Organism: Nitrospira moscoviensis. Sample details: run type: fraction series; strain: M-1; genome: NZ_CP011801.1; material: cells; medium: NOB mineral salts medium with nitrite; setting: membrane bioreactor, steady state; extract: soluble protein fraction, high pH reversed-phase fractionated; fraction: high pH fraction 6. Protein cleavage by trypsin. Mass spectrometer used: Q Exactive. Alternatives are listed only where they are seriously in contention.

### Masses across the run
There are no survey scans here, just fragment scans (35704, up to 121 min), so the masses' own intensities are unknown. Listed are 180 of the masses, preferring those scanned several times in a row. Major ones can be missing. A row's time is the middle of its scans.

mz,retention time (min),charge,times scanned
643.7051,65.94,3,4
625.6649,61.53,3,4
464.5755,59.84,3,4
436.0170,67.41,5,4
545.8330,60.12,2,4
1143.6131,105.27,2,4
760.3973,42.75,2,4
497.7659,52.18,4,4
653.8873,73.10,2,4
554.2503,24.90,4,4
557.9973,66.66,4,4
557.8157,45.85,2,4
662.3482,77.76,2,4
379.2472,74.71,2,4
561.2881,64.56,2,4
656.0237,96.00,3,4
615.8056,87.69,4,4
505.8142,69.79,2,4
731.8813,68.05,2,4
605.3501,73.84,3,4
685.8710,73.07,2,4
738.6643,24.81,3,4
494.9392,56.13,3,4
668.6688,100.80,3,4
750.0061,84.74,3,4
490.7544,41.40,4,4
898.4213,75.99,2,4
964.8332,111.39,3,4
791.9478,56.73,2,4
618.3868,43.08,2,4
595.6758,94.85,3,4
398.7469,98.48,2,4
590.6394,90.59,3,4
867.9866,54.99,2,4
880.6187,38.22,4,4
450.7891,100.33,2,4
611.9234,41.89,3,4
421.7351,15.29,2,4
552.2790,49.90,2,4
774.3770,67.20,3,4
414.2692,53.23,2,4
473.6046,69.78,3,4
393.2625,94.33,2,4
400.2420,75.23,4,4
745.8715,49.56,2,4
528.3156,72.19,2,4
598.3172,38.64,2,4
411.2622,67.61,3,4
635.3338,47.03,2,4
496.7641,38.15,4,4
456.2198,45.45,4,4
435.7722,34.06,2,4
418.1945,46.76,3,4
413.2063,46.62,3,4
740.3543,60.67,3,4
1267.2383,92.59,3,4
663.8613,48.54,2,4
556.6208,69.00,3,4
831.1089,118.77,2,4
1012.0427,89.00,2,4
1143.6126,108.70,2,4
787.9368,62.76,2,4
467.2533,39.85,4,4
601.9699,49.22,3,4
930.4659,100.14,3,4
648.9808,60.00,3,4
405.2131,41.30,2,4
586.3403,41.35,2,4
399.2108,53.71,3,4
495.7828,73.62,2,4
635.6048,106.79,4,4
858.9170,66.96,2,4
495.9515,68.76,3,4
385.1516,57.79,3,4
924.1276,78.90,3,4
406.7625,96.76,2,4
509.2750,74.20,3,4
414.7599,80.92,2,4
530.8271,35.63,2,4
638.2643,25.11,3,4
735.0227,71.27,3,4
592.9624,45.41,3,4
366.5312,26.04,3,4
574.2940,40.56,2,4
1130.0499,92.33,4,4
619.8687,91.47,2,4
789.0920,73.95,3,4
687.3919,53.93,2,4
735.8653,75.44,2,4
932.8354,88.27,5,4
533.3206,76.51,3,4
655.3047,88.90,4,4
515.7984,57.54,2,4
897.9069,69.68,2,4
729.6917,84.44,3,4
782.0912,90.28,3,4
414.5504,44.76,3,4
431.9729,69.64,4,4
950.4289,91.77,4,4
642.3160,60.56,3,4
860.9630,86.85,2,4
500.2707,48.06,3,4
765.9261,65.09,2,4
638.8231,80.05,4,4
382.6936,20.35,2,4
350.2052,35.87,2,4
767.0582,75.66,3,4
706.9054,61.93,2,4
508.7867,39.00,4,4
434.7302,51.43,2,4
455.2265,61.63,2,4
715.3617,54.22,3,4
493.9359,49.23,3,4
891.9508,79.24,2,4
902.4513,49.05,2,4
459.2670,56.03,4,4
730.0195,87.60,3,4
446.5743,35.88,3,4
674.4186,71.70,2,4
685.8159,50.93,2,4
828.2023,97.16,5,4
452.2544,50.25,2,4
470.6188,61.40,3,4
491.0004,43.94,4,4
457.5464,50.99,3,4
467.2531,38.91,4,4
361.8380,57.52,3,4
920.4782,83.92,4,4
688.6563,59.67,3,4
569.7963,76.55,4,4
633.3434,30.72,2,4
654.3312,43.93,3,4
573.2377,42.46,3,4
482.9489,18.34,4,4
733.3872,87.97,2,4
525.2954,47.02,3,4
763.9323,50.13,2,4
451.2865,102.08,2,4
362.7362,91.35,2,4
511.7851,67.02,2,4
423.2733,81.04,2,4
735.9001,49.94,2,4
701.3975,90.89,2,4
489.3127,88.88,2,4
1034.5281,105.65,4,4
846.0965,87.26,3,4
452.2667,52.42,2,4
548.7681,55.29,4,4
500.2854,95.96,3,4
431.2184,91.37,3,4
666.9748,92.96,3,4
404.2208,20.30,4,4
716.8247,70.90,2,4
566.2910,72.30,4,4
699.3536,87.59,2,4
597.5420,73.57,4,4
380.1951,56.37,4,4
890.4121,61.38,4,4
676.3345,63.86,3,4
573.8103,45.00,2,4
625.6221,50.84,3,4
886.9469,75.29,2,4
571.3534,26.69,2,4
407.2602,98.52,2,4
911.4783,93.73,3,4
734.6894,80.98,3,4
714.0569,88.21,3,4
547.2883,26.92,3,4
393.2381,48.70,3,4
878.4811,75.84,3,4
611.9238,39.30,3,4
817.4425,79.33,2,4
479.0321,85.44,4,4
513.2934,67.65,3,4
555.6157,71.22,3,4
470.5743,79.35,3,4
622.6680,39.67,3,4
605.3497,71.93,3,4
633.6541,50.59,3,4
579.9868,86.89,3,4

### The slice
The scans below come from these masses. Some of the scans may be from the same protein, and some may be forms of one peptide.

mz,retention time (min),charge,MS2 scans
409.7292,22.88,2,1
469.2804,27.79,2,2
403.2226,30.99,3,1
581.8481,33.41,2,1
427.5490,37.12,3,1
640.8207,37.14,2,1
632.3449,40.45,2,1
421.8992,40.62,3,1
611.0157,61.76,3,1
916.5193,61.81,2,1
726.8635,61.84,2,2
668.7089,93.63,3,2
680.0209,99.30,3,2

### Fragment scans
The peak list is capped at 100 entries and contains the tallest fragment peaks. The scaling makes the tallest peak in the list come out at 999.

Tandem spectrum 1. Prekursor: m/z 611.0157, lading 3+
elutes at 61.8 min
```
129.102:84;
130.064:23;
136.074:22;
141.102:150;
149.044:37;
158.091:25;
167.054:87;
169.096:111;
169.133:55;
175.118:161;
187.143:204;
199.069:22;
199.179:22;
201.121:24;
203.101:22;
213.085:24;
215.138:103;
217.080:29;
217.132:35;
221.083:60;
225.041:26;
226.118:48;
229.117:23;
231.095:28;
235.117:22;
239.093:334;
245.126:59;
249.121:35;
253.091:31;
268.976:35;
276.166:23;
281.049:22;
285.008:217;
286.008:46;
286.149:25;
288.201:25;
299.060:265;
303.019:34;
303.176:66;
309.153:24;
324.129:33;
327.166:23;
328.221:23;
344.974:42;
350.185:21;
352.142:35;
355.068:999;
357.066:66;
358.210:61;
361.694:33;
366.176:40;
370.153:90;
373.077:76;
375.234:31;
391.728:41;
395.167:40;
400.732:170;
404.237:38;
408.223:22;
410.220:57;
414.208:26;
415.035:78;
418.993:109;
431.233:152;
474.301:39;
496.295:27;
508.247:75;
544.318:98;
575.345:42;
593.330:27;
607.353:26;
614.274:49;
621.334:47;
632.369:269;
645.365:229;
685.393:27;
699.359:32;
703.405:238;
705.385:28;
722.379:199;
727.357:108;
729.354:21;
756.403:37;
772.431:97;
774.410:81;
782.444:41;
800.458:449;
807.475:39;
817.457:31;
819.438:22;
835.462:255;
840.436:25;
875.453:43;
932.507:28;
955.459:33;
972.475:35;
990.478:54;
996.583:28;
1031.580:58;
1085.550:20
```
Peak annotations: 175.12 is y1; 276.17 is y2; 375.23 is y3; 474.30 is y4; 575.35 is y5; 632.37 is y6; 703.41 is y7; 800.46 is y8; 400.73 is y8 2+; 996.58 is y10; 215.14 is b2; 328.22 is b3; 607.35 is b6; 722.38 is b7; 361.69 is b7 2+; 835.46 is b8; 932.51 is b9; 1031.58 is b10; 158.09 is y1-NH3; 358.21 is y3-NH3; 685.39 is y7-H2O; 782.44 is y8-H2O; 391.73 is y8-H2O 2+; 817.46 is b8-H2O; 187.14 is a2; 226.12 is PAG internal; 324.13 is AHD internal; 327.17 is PAGT internal; 366.18 is HDI internal; 395.17 is AAHD internal
Best hit: TLLAAHDIPVPAGTVVTR
Assignment confidence: confident, 99%
Likely co-fragmented peptide: MTHPFLIDTETLQQR (3+, m/z 610.64): 303.18 is y2; 370.15 is b3; 431.23 is y3; 544.32 is y4; 614.27 is b5; 645.37 is y5; 727.36 is b6; 774.41 is y6; 840.44 is b7; 875.45 is y7; 955.46 is b8; 990.48 is y8

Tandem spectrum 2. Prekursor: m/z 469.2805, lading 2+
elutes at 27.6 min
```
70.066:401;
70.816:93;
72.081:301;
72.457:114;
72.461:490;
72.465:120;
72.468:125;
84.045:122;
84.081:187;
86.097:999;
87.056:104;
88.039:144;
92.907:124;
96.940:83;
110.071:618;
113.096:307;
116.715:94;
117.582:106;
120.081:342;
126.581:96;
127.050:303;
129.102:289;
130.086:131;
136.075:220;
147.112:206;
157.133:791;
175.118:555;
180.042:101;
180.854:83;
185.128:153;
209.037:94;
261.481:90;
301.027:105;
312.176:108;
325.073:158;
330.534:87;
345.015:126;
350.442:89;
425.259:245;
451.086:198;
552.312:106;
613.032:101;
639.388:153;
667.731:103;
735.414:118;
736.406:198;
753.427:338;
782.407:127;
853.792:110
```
Peak annotations: 175.12 is y1; 312.18 is y2; 425.26 is y3; 639.39 is y5; 753.43 is y6; 185.13 is b2; 735.41 is y6-H2O; 736.41 is y6-NH3; 157.13 is a2; 86.10 is immonium L/I; 87.06 is immonium N; 110.07 is immonium H
Best hit: ALNTLLHR
Assignment confidence: confident, 99%

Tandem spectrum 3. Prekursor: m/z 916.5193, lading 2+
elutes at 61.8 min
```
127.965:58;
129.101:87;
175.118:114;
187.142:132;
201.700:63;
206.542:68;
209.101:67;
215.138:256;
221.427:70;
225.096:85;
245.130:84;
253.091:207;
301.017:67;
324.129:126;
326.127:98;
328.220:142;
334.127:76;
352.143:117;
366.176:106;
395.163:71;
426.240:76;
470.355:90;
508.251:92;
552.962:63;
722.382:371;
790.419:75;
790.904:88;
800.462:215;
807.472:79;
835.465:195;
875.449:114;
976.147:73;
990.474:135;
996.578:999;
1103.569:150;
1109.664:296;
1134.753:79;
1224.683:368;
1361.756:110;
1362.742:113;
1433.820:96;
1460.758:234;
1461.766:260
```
Peak annotations: 175.12 is y1; 800.46 is y8; 996.58 is y10; 1109.66 is y11; 1224.68 is y12; 1361.76 is y13; 215.14 is b2; 328.22 is b3; 722.38 is b7; 835.47 is b8; 187.14 is a2; 807.47 is a8; 209.10 is AH internal; 225.10 is HD-CO internal; 253.09 is HD internal; 324.13 is AHD internal; 366.18 is HDI internal; 395.16 is AAHD internal
Best hit: TLLAAHDIPVPAGTVVTR at M+1
Assignment confidence: probable, 90%

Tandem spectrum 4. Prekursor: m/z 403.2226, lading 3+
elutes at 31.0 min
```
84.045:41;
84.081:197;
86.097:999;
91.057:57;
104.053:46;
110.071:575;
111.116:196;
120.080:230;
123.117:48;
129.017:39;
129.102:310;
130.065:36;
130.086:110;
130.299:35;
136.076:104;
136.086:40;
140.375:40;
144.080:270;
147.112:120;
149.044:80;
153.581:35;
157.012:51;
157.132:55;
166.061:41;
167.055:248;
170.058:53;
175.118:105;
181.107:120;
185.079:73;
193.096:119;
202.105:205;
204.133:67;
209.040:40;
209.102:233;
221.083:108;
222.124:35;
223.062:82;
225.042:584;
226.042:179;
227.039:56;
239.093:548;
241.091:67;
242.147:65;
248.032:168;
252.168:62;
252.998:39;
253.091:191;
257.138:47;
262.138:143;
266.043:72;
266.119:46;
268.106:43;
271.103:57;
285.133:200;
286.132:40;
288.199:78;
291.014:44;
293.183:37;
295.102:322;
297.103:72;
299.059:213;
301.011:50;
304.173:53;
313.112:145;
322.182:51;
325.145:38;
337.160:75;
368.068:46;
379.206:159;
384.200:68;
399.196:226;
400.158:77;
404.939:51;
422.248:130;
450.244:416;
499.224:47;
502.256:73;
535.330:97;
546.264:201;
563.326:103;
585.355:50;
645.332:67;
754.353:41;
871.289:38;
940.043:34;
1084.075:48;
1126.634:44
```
Peak annotations: 147.11 is y1; 262.14 is y2; 399.20 is y3; 546.26 is y4; 645.33 is y5; 209.10 is b2; 322.18 is b3; 379.21 is b4; 450.24 is b5; 563.33 is b6; 129.10 is y1-H2O; 130.09 is y1-NH3; 304.17 is b3-H2O; 181.11 is a2; 422.25 is a5; 535.33 is a6; 242.15 is ALG internal; 384.20 is VFH internal; 400.16 is FHD internal; 499.22 is VFHD internal; 84.08 is immonium K-NH3; 86.10 is immonium L/I; 110.07 is immonium H; 120.08 is immonium F
Best hit: HALGAIVFHDK
Assignment confidence: confident, 99%

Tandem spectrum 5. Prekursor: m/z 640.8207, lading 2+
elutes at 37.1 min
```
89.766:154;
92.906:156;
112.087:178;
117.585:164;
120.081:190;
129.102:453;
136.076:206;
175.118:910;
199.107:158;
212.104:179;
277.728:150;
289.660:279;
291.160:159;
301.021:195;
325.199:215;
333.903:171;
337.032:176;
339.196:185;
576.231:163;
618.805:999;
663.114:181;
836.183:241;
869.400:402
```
Peak annotations: 175.12 is y1; 869.40 is y7; 199.11 is b2; 112.09 is immonium R-NH3; 120.08 is immonium F
Best hit: TPGRPFSFTDR
Assignment confidence: probable, 90%

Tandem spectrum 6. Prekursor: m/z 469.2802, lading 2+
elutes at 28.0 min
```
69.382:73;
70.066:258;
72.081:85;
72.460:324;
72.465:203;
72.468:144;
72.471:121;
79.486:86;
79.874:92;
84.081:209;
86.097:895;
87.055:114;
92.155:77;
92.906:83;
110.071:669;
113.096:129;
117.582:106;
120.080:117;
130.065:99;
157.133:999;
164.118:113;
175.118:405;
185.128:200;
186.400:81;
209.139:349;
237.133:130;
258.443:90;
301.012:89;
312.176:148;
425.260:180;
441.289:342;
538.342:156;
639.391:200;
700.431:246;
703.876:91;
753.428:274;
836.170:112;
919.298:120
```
Same precursor as scan 2 and at about the same time. The peaks in common include that scan's b2, y1, y2, y3, y5 and y6.
Peak annotations: 175.12 is y1; 312.18 is y2; 425.26 is y3; 538.34 is y4; 639.39 is y5; 753.43 is y6; 185.13 is b2; 157.13 is a2; 86.10 is immonium L/I; 87.06 is immonium N; 110.07 is immonium H
Best hit: ALNTLLHR
Assignment confidence: confident, 99%

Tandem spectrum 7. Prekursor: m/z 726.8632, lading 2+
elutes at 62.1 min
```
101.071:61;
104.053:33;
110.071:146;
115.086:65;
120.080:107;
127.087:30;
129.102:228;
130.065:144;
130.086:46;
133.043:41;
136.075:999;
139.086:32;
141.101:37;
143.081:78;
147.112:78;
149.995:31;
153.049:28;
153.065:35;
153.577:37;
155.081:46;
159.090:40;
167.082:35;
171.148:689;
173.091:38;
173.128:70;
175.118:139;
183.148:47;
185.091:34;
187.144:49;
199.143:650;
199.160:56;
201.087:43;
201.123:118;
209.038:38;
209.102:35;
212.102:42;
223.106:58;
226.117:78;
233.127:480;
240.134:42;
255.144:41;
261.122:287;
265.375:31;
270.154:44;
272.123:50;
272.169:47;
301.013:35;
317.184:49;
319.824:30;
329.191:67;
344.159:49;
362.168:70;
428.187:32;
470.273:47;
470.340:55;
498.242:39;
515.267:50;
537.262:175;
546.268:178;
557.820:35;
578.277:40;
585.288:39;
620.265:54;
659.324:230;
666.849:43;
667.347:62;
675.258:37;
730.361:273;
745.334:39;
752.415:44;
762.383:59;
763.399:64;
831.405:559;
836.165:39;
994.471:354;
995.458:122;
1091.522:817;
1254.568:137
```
Peak annotations: 175.12 is y1; 272.17 is y2; 329.19 is y3; 515.27 is y4; 659.32 is y6; 730.36 is y7; 831.41 is y8; 994.47 is y9; 1091.52 is y10; 546.27 is y10 2+; 1254.57 is y11; 199.14 is b2; 255.14 is y2-NH3; 498.24 is y4-NH3; 537.26 is y10-H2O 2+; 171.15 is a2; 127.09 is GP-CO internal; 155.08 is GP internal; 173.09 is TA internal; 233.13 is YP-CO internal; 261.12 is YP internal; 344.16 is PYT-H2O internal; 362.17 is PYT internal; 428.19 is SWGP internal; 136.08 is immonium Y; 159.09 is immonium W
Best hit: VVYPYTAGSWGPR
Assignment confidence: confident, 99%

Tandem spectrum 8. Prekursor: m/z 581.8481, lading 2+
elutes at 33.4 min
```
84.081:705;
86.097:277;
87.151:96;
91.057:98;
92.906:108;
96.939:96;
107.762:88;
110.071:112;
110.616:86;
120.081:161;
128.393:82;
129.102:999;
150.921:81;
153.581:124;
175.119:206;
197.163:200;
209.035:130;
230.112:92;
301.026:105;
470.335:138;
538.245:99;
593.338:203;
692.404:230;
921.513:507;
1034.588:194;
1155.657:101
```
Peak annotations: 175.12 is y1; 593.34 is y5; 692.40 is y6; 921.51 is y8; 1034.59 is y9; 84.08 is immonium K-NH3; 86.10 is immonium L/I; 120.08 is immonium F
Best hit: KITQVAVTFR
Assignment confidence: confident, 99%

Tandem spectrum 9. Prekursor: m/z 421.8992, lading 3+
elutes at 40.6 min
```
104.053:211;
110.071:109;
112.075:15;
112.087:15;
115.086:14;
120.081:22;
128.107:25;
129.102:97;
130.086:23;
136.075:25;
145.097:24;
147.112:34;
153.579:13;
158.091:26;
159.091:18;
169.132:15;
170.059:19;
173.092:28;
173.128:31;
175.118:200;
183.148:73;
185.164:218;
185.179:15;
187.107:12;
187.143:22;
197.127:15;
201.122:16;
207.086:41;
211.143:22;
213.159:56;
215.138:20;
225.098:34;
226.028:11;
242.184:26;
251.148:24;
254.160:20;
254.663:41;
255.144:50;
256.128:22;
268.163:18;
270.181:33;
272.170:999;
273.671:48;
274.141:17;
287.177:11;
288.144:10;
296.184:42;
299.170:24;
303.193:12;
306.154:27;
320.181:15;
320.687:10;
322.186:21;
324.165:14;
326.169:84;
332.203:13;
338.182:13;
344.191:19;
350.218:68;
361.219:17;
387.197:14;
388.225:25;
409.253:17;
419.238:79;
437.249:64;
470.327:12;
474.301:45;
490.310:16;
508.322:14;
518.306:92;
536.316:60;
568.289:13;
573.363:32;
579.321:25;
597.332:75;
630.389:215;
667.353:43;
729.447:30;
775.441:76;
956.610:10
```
Peak annotations: 175.12 is y1; 272.17 is y2; 387.20 is y3; 597.33 is y5; 299.17 is y5 2+; 213.16 is b2; 350.22 is b3; 437.25 is b4; 536.32 is b5; 667.35 is b6; 158.09 is y1-NH3; 254.16 is y2-H2O; 255.14 is y2-NH3; 579.32 is y5-H2O; 332.20 is b3-H2O; 419.24 is b4-H2O; 518.31 is b5-H2O; 185.16 is a2; 409.25 is a4; 508.32 is a5; 183.15 is PI-CO internal; 187.11 is SV internal; 207.09 is HS-H2O internal; 211.14 is PI internal; 225.10 is HS internal; 251.15 is LH internal; 306.15 is HSV-H2O internal; 324.17 is HSV internal; 326.17 is PID internal; 338.18 is LHS internal; 104.05 is immonium M; 110.07 is immonium H; 112.09 is immonium R-NH3
Best hit: VLHSVMPIDPR
Assignment confidence: confident, 99%
Likely co-fragmented peptide: LVGVISVR (2+, m/z 421.77): 270.18 is b3; 361.22 is y3; 474.30 is y4; 630.39 is y6

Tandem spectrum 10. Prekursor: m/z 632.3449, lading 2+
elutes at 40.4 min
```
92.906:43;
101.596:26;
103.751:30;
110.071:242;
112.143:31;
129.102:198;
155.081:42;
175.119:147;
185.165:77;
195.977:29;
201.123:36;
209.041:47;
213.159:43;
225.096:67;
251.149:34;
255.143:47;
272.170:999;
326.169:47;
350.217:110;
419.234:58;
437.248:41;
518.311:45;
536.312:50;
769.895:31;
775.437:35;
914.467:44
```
Same neutral mass as scan 9, at another charge and at about the same time. Shared peaks include scan 9's b2, b3, b4, b5, y1 and y2.
Peak annotations: 175.12 is y1; 272.17 is y2; 914.47 is y8; 213.16 is b2; 350.22 is b3; 437.25 is b4; 536.31 is b5; 255.14 is y2-NH3; 419.23 is b4-H2O; 518.31 is b5-H2O; 185.17 is a2; 225.10 is HS internal; 251.15 is LH internal; 326.17 is PID internal; 110.07 is immonium H
Best hit: VLHSVMPIDPR
Assignment confidence: confident, 99%

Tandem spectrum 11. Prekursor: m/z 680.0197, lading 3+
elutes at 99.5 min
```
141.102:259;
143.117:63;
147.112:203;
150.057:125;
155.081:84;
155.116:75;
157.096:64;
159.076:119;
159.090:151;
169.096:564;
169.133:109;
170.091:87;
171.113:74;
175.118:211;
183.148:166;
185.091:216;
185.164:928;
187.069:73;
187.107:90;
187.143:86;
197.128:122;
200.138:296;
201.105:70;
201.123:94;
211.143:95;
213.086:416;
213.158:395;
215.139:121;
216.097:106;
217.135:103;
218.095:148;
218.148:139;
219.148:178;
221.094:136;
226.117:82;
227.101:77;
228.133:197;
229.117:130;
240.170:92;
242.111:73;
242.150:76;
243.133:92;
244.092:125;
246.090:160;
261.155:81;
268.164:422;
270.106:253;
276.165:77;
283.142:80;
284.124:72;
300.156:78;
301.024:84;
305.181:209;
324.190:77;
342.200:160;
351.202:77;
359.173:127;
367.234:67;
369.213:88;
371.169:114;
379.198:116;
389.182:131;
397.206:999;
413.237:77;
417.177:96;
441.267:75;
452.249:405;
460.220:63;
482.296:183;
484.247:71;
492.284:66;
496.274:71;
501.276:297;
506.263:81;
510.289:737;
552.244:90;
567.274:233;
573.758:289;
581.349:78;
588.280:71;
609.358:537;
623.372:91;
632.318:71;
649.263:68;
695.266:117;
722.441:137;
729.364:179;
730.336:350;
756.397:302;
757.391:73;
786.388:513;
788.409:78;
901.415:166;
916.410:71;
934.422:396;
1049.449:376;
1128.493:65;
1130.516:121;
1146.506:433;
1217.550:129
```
Peak annotations: 147.11 is y1; 218.15 is y2; 305.18 is y3; 452.25 is y4; 567.27 is y5; 730.34 is y6; 934.42 is y8; 1049.45 is y9; 1146.51 is y10; 573.76 is y10 2+; 1217.55 is y11; 213.16 is b2; 609.36 is b6; 722.44 is b7; 200.14 is y2-H2O; 201.12 is y2-NH3; 916.41 is y8-H2O; 1128.49 is y10-H2O; 185.16 is a2; 268.16 is PAV internal; 270.11 is PDG internal; 284.12 is APD internal; 300.16 is AVE internal; 324.19 is VEI-H2O internal; 342.20 is VEI internal; 397.21 is PAVE internal; 413.24 is AVEI internal; 417.18 is PDGF internal; 441.27 is VEIV internal; 510.29 is PAVEI internal; 695.27 is PDGFYD internal
Best hit: VLPAVEIVAPDGFYDFSAK
Assignment confidence: probable, 95%

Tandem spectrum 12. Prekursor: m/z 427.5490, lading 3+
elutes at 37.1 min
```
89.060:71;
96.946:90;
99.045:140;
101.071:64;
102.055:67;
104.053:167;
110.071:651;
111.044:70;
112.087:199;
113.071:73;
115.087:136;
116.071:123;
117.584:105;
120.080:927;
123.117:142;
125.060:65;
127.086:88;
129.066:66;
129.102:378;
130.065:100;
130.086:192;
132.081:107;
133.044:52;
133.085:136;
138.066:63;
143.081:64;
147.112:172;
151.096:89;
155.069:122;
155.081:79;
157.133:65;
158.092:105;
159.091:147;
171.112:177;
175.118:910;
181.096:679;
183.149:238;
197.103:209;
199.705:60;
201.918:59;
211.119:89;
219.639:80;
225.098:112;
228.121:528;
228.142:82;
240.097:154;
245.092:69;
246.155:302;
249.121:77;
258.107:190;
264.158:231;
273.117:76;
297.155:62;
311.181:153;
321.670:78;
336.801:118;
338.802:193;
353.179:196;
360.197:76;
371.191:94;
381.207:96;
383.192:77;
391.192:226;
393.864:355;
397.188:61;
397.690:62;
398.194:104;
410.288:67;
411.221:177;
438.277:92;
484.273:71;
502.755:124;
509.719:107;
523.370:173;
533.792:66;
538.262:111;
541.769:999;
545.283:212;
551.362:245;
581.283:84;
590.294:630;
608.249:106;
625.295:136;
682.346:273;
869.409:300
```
Peak annotations: 175.12 is y1; 391.19 is y3; 538.26 is y4; 625.30 is y5; 869.41 is y7; 541.77 is y9 2+; 590.29 is y10 2+; 393.86 is y10 3+; 158.09 is y1-NH3; 273.12 is y2-NH3; 181.10 is b2-H2O; 171.11 is a2; 311.18 is PGR internal; 112.09 is immonium R-NH3; 120.08 is immonium F
Best hit: TPGRPFSFTDR
Assignment confidence: confident, 99%

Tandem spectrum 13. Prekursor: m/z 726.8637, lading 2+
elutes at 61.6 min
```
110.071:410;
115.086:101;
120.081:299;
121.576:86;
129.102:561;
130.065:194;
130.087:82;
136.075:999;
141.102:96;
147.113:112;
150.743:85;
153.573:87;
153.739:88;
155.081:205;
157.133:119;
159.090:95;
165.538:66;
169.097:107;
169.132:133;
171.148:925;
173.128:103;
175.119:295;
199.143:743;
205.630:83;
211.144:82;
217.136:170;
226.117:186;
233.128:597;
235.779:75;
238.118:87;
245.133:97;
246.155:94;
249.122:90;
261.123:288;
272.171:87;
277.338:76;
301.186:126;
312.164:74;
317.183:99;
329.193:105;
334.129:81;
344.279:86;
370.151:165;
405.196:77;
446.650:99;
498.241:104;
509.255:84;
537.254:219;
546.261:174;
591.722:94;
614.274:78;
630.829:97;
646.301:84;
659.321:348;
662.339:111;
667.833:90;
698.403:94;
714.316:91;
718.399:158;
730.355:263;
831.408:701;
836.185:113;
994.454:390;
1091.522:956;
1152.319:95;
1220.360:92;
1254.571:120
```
The same precursor as scan 7 and at about the same time. Recurring here: scan 7's y3, y6, y7, y8, y9, y10, y10 2+ and y11.
Peak annotations: 175.12 is y1; 272.17 is y2; 329.19 is y3; 659.32 is y6; 730.36 is y7; 831.41 is y8; 994.45 is y9; 1091.52 is y10; 546.26 is y10 2+; 1254.57 is y11; 199.14 is b2; 312.16 is y3-NH3; 498.24 is y4-NH3; 537.25 is y10-H2O 2+; 171.15 is a2; 155.08 is GP internal; 233.13 is YP-CO internal; 261.12 is YP internal; 136.08 is immonium Y; 159.09 is immonium W
Best hit: VVYPYTAGSWGPR
Assignment confidence: confident, 99%

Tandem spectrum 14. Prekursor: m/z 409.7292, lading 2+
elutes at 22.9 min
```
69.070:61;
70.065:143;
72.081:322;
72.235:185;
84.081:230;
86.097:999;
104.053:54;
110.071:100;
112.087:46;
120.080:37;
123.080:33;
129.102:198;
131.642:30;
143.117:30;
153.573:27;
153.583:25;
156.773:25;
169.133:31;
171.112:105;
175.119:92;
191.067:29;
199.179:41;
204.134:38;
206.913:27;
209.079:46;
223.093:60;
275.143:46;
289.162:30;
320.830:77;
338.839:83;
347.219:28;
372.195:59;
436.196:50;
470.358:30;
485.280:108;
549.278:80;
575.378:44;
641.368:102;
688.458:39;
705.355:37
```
Peak annotations: 175.12 is y1; 289.16 is y3; 436.20 is y4; 549.28 is y5; 275.14 is y5 2+; 171.11 is b2; 372.20 is y4-CH4SO; 485.28 is y5-CH4SO; 641.37 is y7-CH4SO; 143.12 is a2; 72.08 is immonium V; 86.10 is immonium L/I; 104.05 is immonium M; 112.09 is immonium R-NH3
Best hit: IGVLM(ox)GGR
Assignment confidence: confident, 99%

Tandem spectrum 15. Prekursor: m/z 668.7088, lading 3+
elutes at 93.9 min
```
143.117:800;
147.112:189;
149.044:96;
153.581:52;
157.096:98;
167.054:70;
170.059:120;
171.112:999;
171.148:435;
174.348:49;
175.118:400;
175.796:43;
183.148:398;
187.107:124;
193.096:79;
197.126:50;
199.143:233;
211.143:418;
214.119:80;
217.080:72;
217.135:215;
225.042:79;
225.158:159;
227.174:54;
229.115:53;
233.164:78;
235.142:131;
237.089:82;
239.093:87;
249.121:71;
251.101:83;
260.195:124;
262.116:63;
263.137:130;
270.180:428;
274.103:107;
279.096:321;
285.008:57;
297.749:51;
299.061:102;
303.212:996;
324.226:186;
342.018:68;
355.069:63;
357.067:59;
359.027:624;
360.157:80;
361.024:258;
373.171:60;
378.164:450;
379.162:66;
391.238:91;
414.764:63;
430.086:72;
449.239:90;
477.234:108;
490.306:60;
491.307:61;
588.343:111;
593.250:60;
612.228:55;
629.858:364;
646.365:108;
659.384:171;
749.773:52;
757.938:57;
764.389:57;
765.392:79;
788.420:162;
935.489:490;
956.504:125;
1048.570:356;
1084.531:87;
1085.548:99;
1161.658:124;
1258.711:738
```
Peak annotations: 175.12 is y1; 303.21 is y2; 588.34 is y5; 659.38 is y6; 788.42 is y7; 935.49 is y8; 1048.57 is y9; 1161.66 is y10; 1258.71 is y11; 629.86 is y11 2+; 171.11 is b2; 270.18 is b3; 143.12 is a2; 171.15 is VV-CO internal; 183.15 is PL-CO internal; 197.13 is VP internal; 199.14 is VV internal; 211.14 is PL internal; 227.17 is LL internal; 229.12 is ID internal; 235.14 is VY-CO internal; 251.10 is YD-CO internal; 263.14 is VY internal; 279.10 is YD internal; 324.23 is PLL internal; 378.16 is VYD internal; 477.23 is VVYD internal
Best hit: AVVVYDVPLLFEAGIDKR
Assignment confidence: confident, 99%

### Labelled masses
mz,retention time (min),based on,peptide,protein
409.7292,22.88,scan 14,IGVLM(ox)GGR,ddlB
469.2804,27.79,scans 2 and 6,ALNTLLHR,zwf2
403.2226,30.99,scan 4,HALGAIVFHDK,coaE
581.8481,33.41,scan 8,KITQVAVTFR,zwf2
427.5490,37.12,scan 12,TPGRPFSFTDR,zwf2
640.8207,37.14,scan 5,TPGRPFSFTDR,zwf2
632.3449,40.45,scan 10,VLHSVMPIDPR,zwf2
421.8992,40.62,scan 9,VLHSVMPIDPR,zwf2
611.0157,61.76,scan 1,TLLAAHDIPVPAGTVVTR,ddlB
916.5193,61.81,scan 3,TLLAAHDIPVPAGTVVTR at M+1,ddlB
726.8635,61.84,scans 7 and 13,VVYPYTAGSWGPR,zwf2
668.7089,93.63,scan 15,AVVVYDVPLLFEAGIDKR,coaE
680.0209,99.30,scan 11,VLPAVEIVAPDGFYDFSAK,ddlB

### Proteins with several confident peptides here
- Scans 1, 3, 11 and 14: 3 peptides of D-alanine--D-alanine ligase (ddlB, A0A0K2G7W2). These scans cover residues 12-19, 109-126 and 206-224 of its 329 residues.
- Scans 2, 5, 6, 7, 8, 9, 10, 12 and 13: 5 peptides of Glucose-6-phosphate 1-dehydrogenase (zwf2, A0A0K2GC32). These scans cover residues 165-172, 274-284, 347-356, 394-404 and 459-471 of its 488 residues.
- Scans 4 and 15: 2 peptides of Dephospho-CoA kinase (coaE, A0A0K2G924). These scans cover residues 67-77 and 109-126 of its 199 residues.